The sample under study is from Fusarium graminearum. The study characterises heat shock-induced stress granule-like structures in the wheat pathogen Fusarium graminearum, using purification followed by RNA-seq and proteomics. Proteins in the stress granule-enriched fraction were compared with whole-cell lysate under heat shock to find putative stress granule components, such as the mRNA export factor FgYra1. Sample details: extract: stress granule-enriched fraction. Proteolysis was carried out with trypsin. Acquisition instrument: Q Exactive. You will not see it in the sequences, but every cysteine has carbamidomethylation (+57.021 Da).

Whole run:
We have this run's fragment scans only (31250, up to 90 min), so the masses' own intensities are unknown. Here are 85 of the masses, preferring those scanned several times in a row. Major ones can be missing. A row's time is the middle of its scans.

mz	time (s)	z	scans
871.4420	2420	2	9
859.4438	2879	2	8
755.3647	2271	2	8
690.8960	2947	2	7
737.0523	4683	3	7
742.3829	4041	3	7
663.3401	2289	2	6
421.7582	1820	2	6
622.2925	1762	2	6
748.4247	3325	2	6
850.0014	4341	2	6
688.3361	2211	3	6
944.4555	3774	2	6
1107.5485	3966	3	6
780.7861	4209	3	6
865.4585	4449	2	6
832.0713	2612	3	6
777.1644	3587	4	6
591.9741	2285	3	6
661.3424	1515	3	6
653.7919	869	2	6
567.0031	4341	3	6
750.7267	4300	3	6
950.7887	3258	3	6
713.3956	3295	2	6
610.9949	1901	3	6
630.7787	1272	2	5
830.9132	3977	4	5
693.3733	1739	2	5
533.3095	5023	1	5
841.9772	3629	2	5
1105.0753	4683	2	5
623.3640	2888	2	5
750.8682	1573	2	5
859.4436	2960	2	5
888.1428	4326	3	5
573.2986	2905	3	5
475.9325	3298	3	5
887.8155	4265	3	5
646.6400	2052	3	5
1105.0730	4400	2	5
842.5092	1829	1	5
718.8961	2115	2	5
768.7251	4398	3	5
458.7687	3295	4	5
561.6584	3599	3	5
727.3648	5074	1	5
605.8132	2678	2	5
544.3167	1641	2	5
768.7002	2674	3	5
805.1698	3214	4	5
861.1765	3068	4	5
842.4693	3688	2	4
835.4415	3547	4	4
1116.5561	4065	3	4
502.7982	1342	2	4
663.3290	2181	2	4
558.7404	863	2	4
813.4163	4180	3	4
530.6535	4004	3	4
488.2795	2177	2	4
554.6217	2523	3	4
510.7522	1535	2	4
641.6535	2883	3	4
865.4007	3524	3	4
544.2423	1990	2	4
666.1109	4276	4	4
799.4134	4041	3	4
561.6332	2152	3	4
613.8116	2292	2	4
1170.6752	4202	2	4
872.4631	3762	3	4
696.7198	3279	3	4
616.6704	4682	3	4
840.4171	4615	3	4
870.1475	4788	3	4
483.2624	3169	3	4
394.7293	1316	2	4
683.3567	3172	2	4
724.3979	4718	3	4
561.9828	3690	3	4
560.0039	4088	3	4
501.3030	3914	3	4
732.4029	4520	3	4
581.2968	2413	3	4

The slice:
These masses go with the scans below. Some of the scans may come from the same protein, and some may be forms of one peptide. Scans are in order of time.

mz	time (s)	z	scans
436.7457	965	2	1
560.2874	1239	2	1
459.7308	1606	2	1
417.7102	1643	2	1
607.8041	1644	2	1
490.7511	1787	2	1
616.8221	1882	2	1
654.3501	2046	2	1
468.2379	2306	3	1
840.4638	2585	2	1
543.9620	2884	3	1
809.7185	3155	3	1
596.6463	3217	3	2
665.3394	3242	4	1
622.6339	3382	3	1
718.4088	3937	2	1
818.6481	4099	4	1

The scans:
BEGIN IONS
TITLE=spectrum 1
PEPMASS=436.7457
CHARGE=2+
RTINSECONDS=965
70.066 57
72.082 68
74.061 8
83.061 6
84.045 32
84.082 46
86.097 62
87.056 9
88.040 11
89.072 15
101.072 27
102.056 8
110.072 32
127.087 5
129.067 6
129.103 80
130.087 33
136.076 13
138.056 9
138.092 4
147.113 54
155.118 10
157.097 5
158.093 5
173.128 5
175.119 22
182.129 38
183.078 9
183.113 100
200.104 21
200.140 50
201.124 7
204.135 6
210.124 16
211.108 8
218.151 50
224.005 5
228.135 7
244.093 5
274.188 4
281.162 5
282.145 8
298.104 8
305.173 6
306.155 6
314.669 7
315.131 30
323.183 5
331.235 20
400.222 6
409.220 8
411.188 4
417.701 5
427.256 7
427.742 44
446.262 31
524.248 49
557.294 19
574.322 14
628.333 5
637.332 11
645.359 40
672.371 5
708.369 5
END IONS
Sequence: QVAQDIAK [99%]
Source protein: Uncharacterized protein (FUG_LOCUS541864, A0A679NQF5, Gibberella zeae)
Annotated peaks: immonium V at 72.082, immonium Q-NH3 at 84.045, immonium K-NH3 at 84.082, immonium L/I at 86.097, immonium D at 88.040, a1 at 101.072, y1-H2O at 129.103, y1-NH3 at 130.087, y1 at 147.113, internal-AQ at 200.104, a2 at 200.140, y2-NH3 at 201.124, b2-H2O at 210.124, b2-NH3 at 211.108, y2 at 218.151, b2 at 228.135, internal-QD at 244.093, b3-H2O at 281.162, b3-NH3 at 282.145, y6-NH3++ at 314.669, internal-AQD at 315.131, y6++ at 323.183, y3 at 331.235, b4-H2O at 409.220, precursor-H2O++ at 427.742, y4 at 446.262, b5-H2O at 524.248, y5-NH3 at 557.294, y5 at 574.322, y6-NH3 at 628.333, b6-H2O at 637.332, y6 at 645.359, b7-H2O at 708.369

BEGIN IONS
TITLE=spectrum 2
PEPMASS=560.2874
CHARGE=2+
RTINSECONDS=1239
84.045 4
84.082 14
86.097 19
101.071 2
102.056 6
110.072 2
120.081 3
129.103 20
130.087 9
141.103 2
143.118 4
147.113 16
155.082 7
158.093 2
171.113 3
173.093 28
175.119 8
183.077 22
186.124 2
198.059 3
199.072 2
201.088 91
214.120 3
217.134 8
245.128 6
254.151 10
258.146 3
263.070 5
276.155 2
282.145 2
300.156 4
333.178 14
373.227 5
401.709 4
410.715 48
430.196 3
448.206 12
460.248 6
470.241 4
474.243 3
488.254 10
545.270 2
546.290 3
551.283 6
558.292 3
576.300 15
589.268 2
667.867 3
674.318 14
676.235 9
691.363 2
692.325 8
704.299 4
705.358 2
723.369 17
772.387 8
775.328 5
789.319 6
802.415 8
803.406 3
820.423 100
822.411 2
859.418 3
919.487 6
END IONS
Sequence: EAVPFKDGEK [99%]
Source protein: Thioesterase domain-containing protein (FUG_LOCUS511814, A0A4E9EJC0, Gibberella zeae)
Annotated peaks: immonium E-H2O at 84.045, immonium K-NH3 at 84.082, a1 at 102.056, immonium F at 120.081, y1-H2O at 129.103, y1-NH3 at 130.087, internal-AV-CO at 143.118, y1 at 147.113, internal-AV at 171.113, a2 at 173.093, b2-H2O at 183.077, b2 at 201.088, internal-PF-CO at 217.134, internal-PF at 245.128, y2-H2O at 258.146, y2 at 276.155, b3-H2O at 282.145, b3 at 300.156, y3 at 333.178, internal-PFK at 373.227, y7-H2O++ at 401.709, y7++ at 410.715, y4-H2O at 430.196, y4 at 448.206, y8++ at 460.248, internal-PFKD at 488.254, internal-PFKDG at 545.270, precursor-H2O++ at 551.283, y5-H2O at 558.292, y5 at 576.300, internal-PFKDGE at 674.318, y6-H2O at 705.358, y6 at 723.369, y7-H2O at 802.415, y7 at 820.423, y8 at 919.487
Likely also present: EDRCDIIANDQGNR (3+, m/z 559.25): y1 at 175.119, y4 at 474.243, y5 at 589.268, b5 at 676.235, b6 at 789.319

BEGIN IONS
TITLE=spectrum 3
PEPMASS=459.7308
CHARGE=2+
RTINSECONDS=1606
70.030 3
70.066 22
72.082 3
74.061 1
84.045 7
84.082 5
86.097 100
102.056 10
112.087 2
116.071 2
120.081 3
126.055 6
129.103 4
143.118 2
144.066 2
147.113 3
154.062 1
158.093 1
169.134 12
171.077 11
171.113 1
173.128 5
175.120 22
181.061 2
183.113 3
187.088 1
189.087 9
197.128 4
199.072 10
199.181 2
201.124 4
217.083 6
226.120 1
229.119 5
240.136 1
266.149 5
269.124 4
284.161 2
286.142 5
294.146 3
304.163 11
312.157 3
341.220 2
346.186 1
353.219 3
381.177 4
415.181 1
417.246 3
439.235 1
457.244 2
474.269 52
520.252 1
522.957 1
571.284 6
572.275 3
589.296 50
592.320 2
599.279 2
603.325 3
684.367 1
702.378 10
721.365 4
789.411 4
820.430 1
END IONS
Sequence: ESLDGLER [99%]
Source protein: Thioesterase domain-containing protein (FUG_LOCUS511814, A0A4E9EJC0, Gibberella zeae)
Annotated peaks: immonium E-H2O at 84.045, immonium L/I at 86.097, a1 at 102.056, immonium R-NH3 at 112.087, internal-GL-CO at 143.118, y1-NH3 at 158.093, internal-GL at 171.113, internal-SL-CO at 173.128, y1 at 175.120, internal-SL-H2O at 183.113, a2 at 189.087, b2-H2O at 199.072, internal-SL at 201.124, b2 at 217.083, internal-LD at 229.119, y5-H2O++ at 286.142, y2 at 304.163, b3-H2O at 312.157, internal-DGLE at 415.181, y3 at 417.246, y4-NH3 at 457.244, y4 at 474.269, y5-H2O at 571.284, y5-NH3 at 572.275, y5 at 589.296, y6-H2O at 684.367, y6 at 702.378, y7 at 789.411

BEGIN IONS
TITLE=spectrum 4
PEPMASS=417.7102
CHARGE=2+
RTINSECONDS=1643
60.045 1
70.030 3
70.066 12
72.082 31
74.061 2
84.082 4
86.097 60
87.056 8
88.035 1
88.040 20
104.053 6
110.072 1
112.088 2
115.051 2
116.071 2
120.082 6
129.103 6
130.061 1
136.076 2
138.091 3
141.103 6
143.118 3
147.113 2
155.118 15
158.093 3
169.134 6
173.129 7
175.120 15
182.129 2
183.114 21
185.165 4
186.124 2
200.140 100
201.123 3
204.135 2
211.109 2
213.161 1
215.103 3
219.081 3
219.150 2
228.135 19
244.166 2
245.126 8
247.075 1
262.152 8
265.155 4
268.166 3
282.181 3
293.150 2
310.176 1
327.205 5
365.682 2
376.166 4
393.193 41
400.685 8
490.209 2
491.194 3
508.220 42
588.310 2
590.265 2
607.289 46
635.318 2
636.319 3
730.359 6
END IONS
Sequence: NLVDMSR [99%]
Source protein: Thioesterase domain-containing protein (FUG_LOCUS511814, A0A4E9EJC0, Gibberella zeae)
Annotated peaks: immonium S at 60.045, immonium V at 72.082, immonium L/I at 86.097, a1 at 87.056, immonium D at 88.040, immonium M at 104.053, immonium R-NH3 at 112.088, y1-NH3 at 158.093, y1 at 175.120, internal-LV-CO at 185.165, a2 at 200.140, b2-NH3 at 211.109, internal-LV at 213.161, internal-VD at 215.103, internal-MS at 219.081, b2 at 228.135, y2-NH3 at 245.126, internal-DM at 247.075, y2 at 262.152, b3-NH3 at 310.176, b3 at 327.205, y3-NH3 at 376.166, y3 at 393.193, y4-H2O at 490.209, y4-NH3 at 491.194, y4 at 508.220, y5-NH3 at 590.265, y5 at 607.289

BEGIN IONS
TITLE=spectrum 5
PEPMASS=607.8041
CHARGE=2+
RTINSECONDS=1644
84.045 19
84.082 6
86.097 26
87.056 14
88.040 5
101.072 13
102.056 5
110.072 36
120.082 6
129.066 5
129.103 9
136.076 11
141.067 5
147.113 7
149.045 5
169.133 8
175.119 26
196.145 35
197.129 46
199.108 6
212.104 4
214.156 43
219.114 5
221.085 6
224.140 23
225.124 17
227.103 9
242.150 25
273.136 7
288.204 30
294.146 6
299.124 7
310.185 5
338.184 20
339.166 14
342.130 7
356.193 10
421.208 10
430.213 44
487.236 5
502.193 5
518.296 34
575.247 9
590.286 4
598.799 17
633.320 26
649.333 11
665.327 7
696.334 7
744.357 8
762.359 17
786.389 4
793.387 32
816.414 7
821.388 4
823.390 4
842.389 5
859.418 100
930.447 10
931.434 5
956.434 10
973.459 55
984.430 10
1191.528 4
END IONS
Sequence: QLNPEDTEIR [99%]
Source protein: Thioesterase domain-containing protein (FUG_LOCUS511814, A0A4E9EJC0, Gibberella zeae)
Annotated peaks: immonium E-H2O at 84.045, immonium L/I at 86.097, immonium N at 87.056, immonium D at 88.040, a1 at 101.072, immonium E at 102.056, y1 at 175.119, internal-PE-CO at 199.108, internal-NP at 212.104, a2 at 214.156, b2-H2O at 224.140, b2-NH3 at 225.124, internal-PE at 227.103, b2 at 242.150, y2 at 288.204, b3-H2O at 338.184, b3-NH3 at 339.166, internal-PED at 342.130, b3 at 356.193, y7-H2O++ at 421.208, y7++ at 430.213, y8++ at 487.236, y4 at 518.296, precursor-H2O++ at 598.799, y5 at 633.320, y6-H2O at 744.357, y6 at 762.359, y7-NH3 at 842.389, y7 at 859.418, y8-NH3 at 956.434, y8 at 973.459

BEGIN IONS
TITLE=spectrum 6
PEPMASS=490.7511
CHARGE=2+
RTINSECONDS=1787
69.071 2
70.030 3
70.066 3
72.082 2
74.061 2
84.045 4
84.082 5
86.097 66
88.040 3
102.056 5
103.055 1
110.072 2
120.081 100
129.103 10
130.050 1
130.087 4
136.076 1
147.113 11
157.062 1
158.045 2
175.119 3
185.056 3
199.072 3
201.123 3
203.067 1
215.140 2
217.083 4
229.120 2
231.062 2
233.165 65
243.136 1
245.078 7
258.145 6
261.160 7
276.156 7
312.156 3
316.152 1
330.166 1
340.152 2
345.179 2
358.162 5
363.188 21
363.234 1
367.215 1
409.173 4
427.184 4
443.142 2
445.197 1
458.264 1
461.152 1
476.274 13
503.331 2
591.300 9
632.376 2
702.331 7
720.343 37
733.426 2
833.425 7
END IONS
Sequence: FIEDISEK [99%]
Source protein: Thioesterase domain-containing protein (FUG_LOCUS511814, A0A4E9EJC0, Gibberella zeae)
Annotated peaks: immonium E-H2O at 84.045, immonium K-NH3 at 84.082, immonium L/I at 86.097, immonium D at 88.040, immonium E at 102.056, immonium F at 120.081, y1-H2O at 129.103, y1-NH3 at 130.087, y1 at 147.113, internal-SE-H2O at 199.072, internal-IS at 201.123, internal-IE-CO at 215.140, internal-SE at 217.083, internal-DI at 229.120, a2 at 233.165, internal-IE at 243.136, internal-ED at 245.078, y2-H2O at 258.145, b2 at 261.160, y2 at 276.156, internal-ISE-H2O at 312.156, internal-DIS at 316.152, internal-ISE at 330.166, internal-IED-H2O at 340.152, y3-H2O at 345.179, internal-IED at 358.162, y3 at 363.188, internal-EDIS at 445.197, y4-H2O at 458.264, y4 at 476.274, y5 at 591.300, y6-H2O at 702.331, y6 at 720.343, y7 at 833.425

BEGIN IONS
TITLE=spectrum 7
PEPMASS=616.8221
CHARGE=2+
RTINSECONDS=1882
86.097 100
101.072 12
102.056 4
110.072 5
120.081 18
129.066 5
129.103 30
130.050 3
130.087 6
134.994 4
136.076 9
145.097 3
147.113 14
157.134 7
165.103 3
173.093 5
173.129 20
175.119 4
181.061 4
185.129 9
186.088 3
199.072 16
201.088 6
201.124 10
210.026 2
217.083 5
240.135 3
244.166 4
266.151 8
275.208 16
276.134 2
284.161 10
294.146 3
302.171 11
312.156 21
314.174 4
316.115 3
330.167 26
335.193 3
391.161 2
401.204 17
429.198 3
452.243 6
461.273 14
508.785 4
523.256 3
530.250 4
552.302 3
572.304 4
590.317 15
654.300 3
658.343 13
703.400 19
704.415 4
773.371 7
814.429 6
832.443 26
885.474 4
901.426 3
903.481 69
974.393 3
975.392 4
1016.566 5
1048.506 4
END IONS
Sequence: [Acetyl]-SSIAEIEGEKK [99%]
Source protein: Tudor domain-containing protein (FUG_LOCUS771, A0A2H3FQH1, Gibberella zeae)
Annotated peaks: immonium L/I at 86.097, a1 at 102.056, y1-H2O at 129.103, b1 at 130.050, y1-NH3 at 130.087, y1 at 147.113, internal-IA-CO at 157.134, internal-AE-CO at 173.093, internal-SI-CO at 173.129, internal-IA at 185.129, b2-H2O at 199.072, internal-AE at 201.088, internal-SI at 201.124, b2 at 217.083, y2 at 275.208, a3 at 302.171, b3-H2O at 312.156, internal-IAE at 314.174, internal-EGE at 316.115, b3 at 330.167, b4 at 401.204, internal-EIEG at 429.198, y8++ at 452.243, y4 at 461.273, y9++ at 508.785, b5 at 530.250, y10++ at 552.302, y5-H2O at 572.304, y5 at 590.317, y6 at 703.400, y7-H2O at 814.429, y7 at 832.443, y8-H2O at 885.474, y8 at 903.481, y9 at 1016.566

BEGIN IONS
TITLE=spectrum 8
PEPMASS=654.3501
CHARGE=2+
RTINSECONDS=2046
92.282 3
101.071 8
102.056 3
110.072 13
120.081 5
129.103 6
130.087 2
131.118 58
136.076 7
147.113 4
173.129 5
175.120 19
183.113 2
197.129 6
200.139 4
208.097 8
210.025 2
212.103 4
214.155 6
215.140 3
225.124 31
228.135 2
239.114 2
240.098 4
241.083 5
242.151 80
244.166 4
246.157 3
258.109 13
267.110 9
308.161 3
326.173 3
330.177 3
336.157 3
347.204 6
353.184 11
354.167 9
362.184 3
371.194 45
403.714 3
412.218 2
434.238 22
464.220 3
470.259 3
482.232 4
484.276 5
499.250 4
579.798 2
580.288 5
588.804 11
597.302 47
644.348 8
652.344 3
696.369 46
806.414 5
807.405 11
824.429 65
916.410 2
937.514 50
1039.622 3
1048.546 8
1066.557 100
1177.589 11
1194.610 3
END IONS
Sequence: LQELQVYSTAR [99%]
Source protein: N-acetyltransferase domain-containing protein (FUG_LOCUS331647, A0A4E9E3N2, Gibberella zeae)
Annotated peaks: immonium Q at 101.071, immonium E at 102.056, immonium Y at 136.076, y1 at 175.120, internal-QV-CO at 200.139, a2 at 214.155, b2-NH3 at 225.124, internal-QV at 228.135, internal-QE-H2O at 240.098, b2 at 242.151, y2 at 246.157, internal-QE at 258.109, y3-NH3 at 330.177, y3 at 347.204, b3-H2O at 353.184, b3-NH3 at 354.167, b3 at 371.194, y7-H2O++ at 403.714, y4 at 434.238, internal-ELQV at 470.259, b4 at 484.276, internal-QELQ at 499.250, y10-H2O++ at 588.804, y5 at 597.302, y6 at 696.369, y7-H2O at 806.414, y7-NH3 at 807.405, y7 at 824.429, y8 at 937.514, y9-H2O at 1048.546, y9 at 1066.557, y10-NH3 at 1177.589, y10 at 1194.610

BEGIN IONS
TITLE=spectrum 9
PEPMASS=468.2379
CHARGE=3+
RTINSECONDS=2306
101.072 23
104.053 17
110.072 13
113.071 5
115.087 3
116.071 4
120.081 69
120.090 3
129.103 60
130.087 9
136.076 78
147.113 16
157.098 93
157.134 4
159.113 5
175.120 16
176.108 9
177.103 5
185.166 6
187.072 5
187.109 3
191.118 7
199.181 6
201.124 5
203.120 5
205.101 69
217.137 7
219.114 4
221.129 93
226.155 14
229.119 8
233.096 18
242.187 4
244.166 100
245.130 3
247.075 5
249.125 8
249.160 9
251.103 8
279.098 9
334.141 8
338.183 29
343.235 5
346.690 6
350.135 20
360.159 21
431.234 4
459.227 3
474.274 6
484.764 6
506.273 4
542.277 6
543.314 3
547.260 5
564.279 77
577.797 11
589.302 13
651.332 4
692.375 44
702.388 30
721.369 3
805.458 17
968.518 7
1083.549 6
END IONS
Sequence: TFADYIKPEYR [99%]
Source protein: Cytochrome c oxidase subunit 4, mitochondrial (MDCFG202_LOCUS108276, A0A9N8NG76, Gibberella zeae)
Annotated peaks: immonium F at 120.081, immonium Y at 136.076, y1 at 175.120, internal-AD at 187.072, internal-FA-CO at 191.118, internal-FA at 219.114, a2 at 221.129, internal-KP at 226.155, internal-IK at 242.187, b2 at 249.125, internal-DY-CO at 251.103, internal-DY at 279.098, internal-FAD at 334.141, y2 at 338.183, y5++ at 346.690, internal-ADY at 350.135, y7++ at 484.764, y8++ at 542.277, y4 at 564.279, y9++ at 577.797, y10++ at 651.332, y5 at 692.375, y6 at 805.458, y7 at 968.518, y8 at 1083.549

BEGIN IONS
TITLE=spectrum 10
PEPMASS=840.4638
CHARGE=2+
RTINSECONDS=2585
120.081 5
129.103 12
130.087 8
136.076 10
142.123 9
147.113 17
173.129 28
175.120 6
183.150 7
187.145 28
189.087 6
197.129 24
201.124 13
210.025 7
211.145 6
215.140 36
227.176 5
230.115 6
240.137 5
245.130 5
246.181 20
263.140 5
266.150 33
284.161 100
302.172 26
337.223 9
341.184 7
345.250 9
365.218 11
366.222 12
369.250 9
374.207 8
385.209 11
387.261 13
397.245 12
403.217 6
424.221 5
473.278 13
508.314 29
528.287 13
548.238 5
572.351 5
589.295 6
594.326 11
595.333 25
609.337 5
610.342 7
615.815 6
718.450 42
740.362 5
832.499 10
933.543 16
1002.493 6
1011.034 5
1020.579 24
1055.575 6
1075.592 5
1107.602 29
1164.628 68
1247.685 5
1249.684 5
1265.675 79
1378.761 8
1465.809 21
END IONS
Sequence: ITSITGSSTNPIYVVK [99%]
Source protein: Tudor domain-containing protein (FUG_LOCUS771, A0A2H3FQH1, Gibberella zeae)
Annotated peaks: y1-H2O at 129.103, y1-NH3 at 130.087, immonium Y at 136.076, y1 at 147.113, internal-SI-CO at 173.129, internal-PI-CO at 183.150, a2 at 187.145, internal-TS at 189.087, b2-H2O at 197.129, internal-SI at 201.124, internal-PI at 211.145, b2 at 215.140, y2 at 246.181, internal-YV at 263.140, b3-H2O at 284.161, b3 at 302.172, y3 at 345.250, internal-PIY at 374.207, b4-H2O at 397.245, internal-TSIT at 403.217, internal-PIYV at 473.278, y4 at 508.314, y6 at 718.450, y7 at 832.499, y8 at 933.543, y9 at 1020.579, y10 at 1107.602, y11 at 1164.628, y12 at 1265.675, y13 at 1378.761

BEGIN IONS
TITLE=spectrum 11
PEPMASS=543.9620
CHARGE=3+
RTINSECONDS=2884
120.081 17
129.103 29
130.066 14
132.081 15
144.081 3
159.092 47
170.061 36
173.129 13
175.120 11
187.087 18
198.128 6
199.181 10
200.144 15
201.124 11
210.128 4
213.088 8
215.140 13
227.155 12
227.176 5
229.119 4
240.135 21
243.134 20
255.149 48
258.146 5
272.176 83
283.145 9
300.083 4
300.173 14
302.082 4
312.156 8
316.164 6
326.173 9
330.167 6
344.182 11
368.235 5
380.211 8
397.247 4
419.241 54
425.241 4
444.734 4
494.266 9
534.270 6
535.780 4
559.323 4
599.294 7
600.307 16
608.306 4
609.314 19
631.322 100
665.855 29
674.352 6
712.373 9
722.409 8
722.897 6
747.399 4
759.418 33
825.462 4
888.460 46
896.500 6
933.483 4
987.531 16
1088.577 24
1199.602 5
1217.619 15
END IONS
Sequence: WIIETVEKPDFPR [99%]
Source protein: Thioesterase domain-containing protein (FUG_LOCUS511814, A0A4E9EJC0, Gibberella zeae)
Annotated peaks: immonium F at 120.081, immonium W at 159.092, internal-TV-CO at 173.129, y1 at 175.120, internal-II-CO at 199.181, internal-TV at 201.124, internal-PD at 213.088, internal-IE-CO at 215.140, internal-II at 227.176, internal-VE at 229.119, internal-EK-H2O at 240.135, internal-IE at 243.134, y2-NH3 at 255.149, internal-EK at 258.146, y2 at 272.176, b2 at 300.173, internal-ETV-H2O at 312.156, y5++ at 316.164, internal-IET-H2O at 326.173, internal-ETV at 330.167, internal-IET at 344.182, y6++ at 380.211, y3 at 419.241, y7++ at 444.734, y8++ at 494.266, y4 at 534.270, y10-H2O++ at 600.307, y10++ at 609.314, y5 at 631.322, y11++ at 665.855, y6 at 759.418, y7 at 888.460, y8 at 987.531, y9 at 1088.577, y10-H2O at 1199.602, y10 at 1217.619

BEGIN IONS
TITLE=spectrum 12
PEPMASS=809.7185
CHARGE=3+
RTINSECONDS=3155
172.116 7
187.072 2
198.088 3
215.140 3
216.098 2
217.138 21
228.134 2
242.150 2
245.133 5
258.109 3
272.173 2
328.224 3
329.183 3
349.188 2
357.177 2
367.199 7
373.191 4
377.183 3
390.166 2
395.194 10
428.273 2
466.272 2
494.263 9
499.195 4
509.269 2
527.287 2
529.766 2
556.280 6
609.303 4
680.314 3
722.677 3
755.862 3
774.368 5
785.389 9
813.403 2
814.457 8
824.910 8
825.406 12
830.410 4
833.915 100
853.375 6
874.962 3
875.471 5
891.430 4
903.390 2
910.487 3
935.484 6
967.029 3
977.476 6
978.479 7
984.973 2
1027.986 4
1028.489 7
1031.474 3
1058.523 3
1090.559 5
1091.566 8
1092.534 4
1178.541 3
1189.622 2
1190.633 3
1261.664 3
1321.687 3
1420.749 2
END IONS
Sequence: MIQSWDPPIWDEDSIGERPR [99%]
Source protein: Thioesterase domain-containing protein (FUG_LOCUS511814, A0A4E9EJC0, Gibberella zeae)
Annotated peaks: internal-GE at 187.072, internal-QS-H2O at 198.088, internal-QS at 216.098, a2 at 217.138, internal-IQ at 242.150, b2 at 245.133, y2 at 272.173, internal-IQS at 329.183, b3 at 373.191, y3 at 428.273, y9++ at 529.766, internal-PPIWD at 609.303, y11++ at 680.314, y13++ at 785.389, y7 at 814.457, y14-H2O++ at 824.910, y14-NH3++ at 825.406, y14++ at 833.915, y15++ at 891.430, y17++ at 1027.986, y17++ M+1 at 1028.489, y9 at 1058.523

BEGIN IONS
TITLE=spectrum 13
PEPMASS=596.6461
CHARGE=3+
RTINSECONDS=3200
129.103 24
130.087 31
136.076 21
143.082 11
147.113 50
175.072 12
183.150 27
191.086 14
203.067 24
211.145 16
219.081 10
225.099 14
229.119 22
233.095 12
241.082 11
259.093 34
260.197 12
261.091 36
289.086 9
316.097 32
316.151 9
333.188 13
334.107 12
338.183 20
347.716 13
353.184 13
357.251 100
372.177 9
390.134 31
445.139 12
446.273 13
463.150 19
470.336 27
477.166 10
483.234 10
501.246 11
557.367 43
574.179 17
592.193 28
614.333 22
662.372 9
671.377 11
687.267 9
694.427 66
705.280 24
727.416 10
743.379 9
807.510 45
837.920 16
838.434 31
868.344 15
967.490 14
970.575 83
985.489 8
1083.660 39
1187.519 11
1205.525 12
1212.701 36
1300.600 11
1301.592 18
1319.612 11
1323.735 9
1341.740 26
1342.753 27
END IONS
Sequence: none found
Seems to contain ions of: INSMEEIYLHSLPIK (3+, m/z 596.32): y1 at 147.113, y2 at 260.197, y3 at 357.251, y4 at 470.336, y5 at 557.367, y6 at 694.427, y7 at 807.510, y8 at 970.575, y9 at 1083.660, y10 at 1212.701, y11 at 1341.740

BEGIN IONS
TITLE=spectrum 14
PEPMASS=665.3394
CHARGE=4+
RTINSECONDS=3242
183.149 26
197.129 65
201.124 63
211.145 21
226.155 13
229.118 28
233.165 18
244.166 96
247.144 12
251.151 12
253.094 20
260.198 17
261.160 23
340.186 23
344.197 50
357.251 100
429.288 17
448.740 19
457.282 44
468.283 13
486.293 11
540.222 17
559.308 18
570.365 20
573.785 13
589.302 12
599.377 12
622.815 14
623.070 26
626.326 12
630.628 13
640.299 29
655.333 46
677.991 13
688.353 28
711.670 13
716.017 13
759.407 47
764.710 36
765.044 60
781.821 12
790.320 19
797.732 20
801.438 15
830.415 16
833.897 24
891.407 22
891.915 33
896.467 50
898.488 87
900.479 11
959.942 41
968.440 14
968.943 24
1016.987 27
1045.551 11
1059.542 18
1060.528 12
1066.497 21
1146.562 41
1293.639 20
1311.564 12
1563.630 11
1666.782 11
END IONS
Sequence: AVPVFLLHDGGGTTFSYHCLEPLK [99%]
Source protein: Thioesterase domain-containing protein (FUG_LOCUS511814, A0A4E9EJC0, Gibberella zeae)
Annotated peaks: y2 at 260.198, internal-LEP at 340.186, internal-PVF at 344.197, y3 at 357.251, y7++ at 448.740, internal-PVFL at 457.282, y4-H2O at 468.283, y4 at 486.293, internal-HCLE at 540.222, internal-PVFLL at 570.365, y9++ at 573.785, y5 at 599.377, y22++++ at 622.815, y22++++ M+1 at 623.070, y17+++ at 640.299, y18+++ at 677.991, y6 at 759.407, y20+++ at 764.710, y20+++ M+1 at 765.044, y21+++ at 797.732, y15++ at 833.897, y16++ at 891.407, y16++ M+1 at 891.915, y7 at 896.467, y17++ at 959.942, y8 at 1059.542, y9 at 1146.562, y10 at 1293.639, y15 at 1666.782
Likely also present: DLEGPGMSCFPLEVTDPK (3+, m/z 664.64): b2 at 229.118, y2 at 244.166, y5 at 559.308, y6 at 688.353, y7 at 801.438, y8 at 898.488, y9 at 1045.551

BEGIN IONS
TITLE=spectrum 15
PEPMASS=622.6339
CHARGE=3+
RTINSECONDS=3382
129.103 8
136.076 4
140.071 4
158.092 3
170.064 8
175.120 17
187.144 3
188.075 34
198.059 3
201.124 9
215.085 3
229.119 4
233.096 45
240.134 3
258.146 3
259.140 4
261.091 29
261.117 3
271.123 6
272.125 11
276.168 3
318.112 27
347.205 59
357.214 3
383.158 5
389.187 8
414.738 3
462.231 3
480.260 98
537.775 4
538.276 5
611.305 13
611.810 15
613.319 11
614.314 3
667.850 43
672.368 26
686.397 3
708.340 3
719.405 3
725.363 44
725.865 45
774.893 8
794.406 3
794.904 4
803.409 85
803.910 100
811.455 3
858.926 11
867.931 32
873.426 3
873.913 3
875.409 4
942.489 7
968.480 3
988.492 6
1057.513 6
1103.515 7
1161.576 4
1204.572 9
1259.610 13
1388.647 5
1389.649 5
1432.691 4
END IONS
Sequence: MEGVDIFDMRPLDATR [99%]
Source protein: Cytochrome c oxidase subunit 4, mitochondrial (MDCFG202_LOCUS108276, A0A9N8NG76, Gibberella zeae)
Annotated peaks: y1-NH3 at 158.092, y1 at 175.120, internal-DI-CO at 201.124, internal-DI at 229.119, a2 at 233.096, y2-NH3 at 259.140, b2 at 261.091, internal-GVD at 272.125, y2 at 276.168, b3 at 318.112, y3 at 347.205, y7++ at 414.738, y4 at 462.231, y8++ at 480.260, y9++ at 537.775, y9++ M+1 at 538.276, y10++ at 611.305, y10++ M+1 at 611.810, y11++ at 667.850, y6 at 672.368, y12++ at 725.363, y12++ M+1 at 725.865, y13++ at 774.893, y14-H2O++ at 794.406, y14-H2O++ M+1 at 794.904, y14++ at 803.409, y14++ M+1 at 803.910, y15-H2O++ at 858.926, y15++ at 867.931, y8-NH3 at 942.489, y9-NH3 at 1057.513, y10-NH3 at 1204.572, y12-NH3 at 1432.691

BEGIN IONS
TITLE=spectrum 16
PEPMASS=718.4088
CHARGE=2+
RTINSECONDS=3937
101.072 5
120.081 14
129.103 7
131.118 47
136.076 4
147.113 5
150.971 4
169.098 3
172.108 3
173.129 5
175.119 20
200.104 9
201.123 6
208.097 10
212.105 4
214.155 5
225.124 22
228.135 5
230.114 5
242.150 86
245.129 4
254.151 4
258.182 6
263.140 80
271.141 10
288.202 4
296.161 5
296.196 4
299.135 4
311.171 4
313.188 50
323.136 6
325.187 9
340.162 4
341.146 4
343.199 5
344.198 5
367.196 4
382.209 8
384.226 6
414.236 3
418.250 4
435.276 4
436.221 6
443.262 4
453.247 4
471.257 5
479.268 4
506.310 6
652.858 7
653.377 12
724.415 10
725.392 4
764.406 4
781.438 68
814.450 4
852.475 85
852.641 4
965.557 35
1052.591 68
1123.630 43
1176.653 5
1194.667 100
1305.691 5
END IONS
Sequence: LQAASLAGAFAFLR [99%]
Source protein: Uncharacterized protein (FUG_LOCUS541864, A0A679NQF5, Gibberella zeae)
Annotated peaks: immonium Q at 101.072, immonium F at 120.081, internal-QA-CO at 172.108, internal-SL-CO at 173.129, y1 at 175.119, internal-QA at 200.104, internal-SL at 201.123, internal-AAS-H2O at 212.105, a2 at 214.155, b2-NH3 at 225.124, internal-AAS at 230.114, b2 at 242.150, internal-QAA at 271.141, y2 at 288.202, b3-NH3 at 296.161, b3 at 313.188, internal-AASL at 343.199, b4-NH3 at 367.196, b4 at 384.226, y3-NH3 at 418.250, y3 at 435.276, a5 at 443.262, b5-H2O at 453.247, b5 at 471.257, internal-FAFL at 479.268, y4 at 506.310, y13-H2O++ at 652.858, y5 at 653.377, y6 at 724.415, y7-NH3 at 764.406, y7 at 781.438, y8 at 852.475, y9 at 965.557, y10 at 1052.591, y11 at 1123.630, y12-H2O at 1176.653, y12 at 1194.667, y13-NH3 at 1305.691

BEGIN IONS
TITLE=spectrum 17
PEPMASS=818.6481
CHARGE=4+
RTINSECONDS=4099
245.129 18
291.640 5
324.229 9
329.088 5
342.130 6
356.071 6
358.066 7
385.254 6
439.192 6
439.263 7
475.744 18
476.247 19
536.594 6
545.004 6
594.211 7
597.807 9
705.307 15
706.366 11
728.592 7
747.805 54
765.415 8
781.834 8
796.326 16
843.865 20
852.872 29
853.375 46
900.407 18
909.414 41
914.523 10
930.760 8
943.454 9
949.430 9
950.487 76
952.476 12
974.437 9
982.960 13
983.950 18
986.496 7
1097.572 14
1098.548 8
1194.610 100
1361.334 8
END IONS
Sequence: EKEEAEANHDPDEPLLFLPFPFTTEEVK [90%]
Source protein: Uncharacterized protein (FUG_LOCUS541864, A0A679NQF5, Gibberella zeae)
Annotated peaks: internal-PF at 245.129, internal-PLL at 324.229, internal-PDE at 342.130, y8++ at 475.744, y8++ M+1 at 476.247, y10++ at 597.807, internal-PFTTEE at 705.307, y6 at 706.366, b13++ at 747.805, b14++ at 796.326, b15-H2O++ at 843.865, b15++ at 852.872, b15++ M+1 at 853.375, b16-H2O++ at 900.407, b16++ at 909.414, y8 at 950.487, b17-NH3++ at 974.437, b17++ at 982.960, y10 at 1194.610

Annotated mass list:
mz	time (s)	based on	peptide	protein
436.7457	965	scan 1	QVAQDIAK	Uncharacterized protein (A0A679NQF5)
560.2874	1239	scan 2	EAVPFKDGEK	Thioesterase domain-containing protein (A0A4E9EJC0)
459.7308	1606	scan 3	ESLDGLER	Thioesterase domain-containing protein (A0A4E9EJC0)
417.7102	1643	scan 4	NLVDMSR	Thioesterase domain-containing protein (A0A4E9EJC0)
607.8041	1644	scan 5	QLNPEDTEIR	Thioesterase domain-containing protein (A0A4E9EJC0)
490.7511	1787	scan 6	FIEDISEK	Thioesterase domain-containing protein (A0A4E9EJC0)
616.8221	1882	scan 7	[Acetyl]-SSIAEIEGEKK	Tudor domain-containing protein (A0A2H3FQH1)
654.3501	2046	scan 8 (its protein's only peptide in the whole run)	LQELQVYSTAR	N-acetyltransferase domain-containing protein (A0A4E9E3N2) (rests on one peptide)
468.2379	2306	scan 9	TFADYIKPEYR	Cytochrome c oxidase subunit 4, mitochondrial (A0A9N8NG76)
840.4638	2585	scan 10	ITSITGSSTNPIYVVK	Tudor domain-containing protein (A0A2H3FQH1)
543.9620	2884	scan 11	WIIETVEKPDFPR	Thioesterase domain-containing protein (A0A4E9EJC0)
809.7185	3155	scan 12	MIQSWDPPIWDEDSIGERPR	Thioesterase domain-containing protein (A0A4E9EJC0)
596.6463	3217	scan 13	unknown	-
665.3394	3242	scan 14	AVPVFLLHDGGGTTFSYHCLEPLK	Thioesterase domain-containing protein (A0A4E9EJC0)
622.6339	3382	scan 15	MEGVDIFDMRPLDATR	Cytochrome c oxidase subunit 4, mitochondrial (A0A9N8NG76)
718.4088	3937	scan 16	LQAASLAGAFAFLR	Uncharacterized protein (A0A679NQF5)
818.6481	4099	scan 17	EKEEAEANHDPDEPLLFLPFPFTTEEVK	Uncharacterized protein (A0A679NQF5)

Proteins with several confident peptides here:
- Scans 1, 16 and 17: 3 peptides of Uncharacterized protein (FUG_LOCUS541864, A0A679NQF5, Gibberella zeae). These scans cover residues 129-156, 294-301 and 369-382 of its 446 residues.
- Scans 2, 3, 4, 5, 6, 11, 12 and 14: 8 peptides of Thioesterase domain-containing protein (FUG_LOCUS511814, A0A4E9EJC0, Gibberella zeae). These scans cover residues 288-311, 342-354, 382-391, 438-457, 465-481, 514-521 and 524-531 of its 535 residues.
- Scans 7 and 10: 2 peptides of Tudor domain-containing protein (FUG_LOCUS771, A0A2H3FQH1, Gibberella zeae). These scans cover residues 2-12 and 124-139 of its 279 residues.
- Scans 9 and 15: 2 peptides of Cytochrome c oxidase subunit 4, mitochondrial (MDCFG202_LOCUS108276, A0A9N8NG76, Gibberella zeae). These scans cover residues 177-192 and 268-278 of its 280 residues.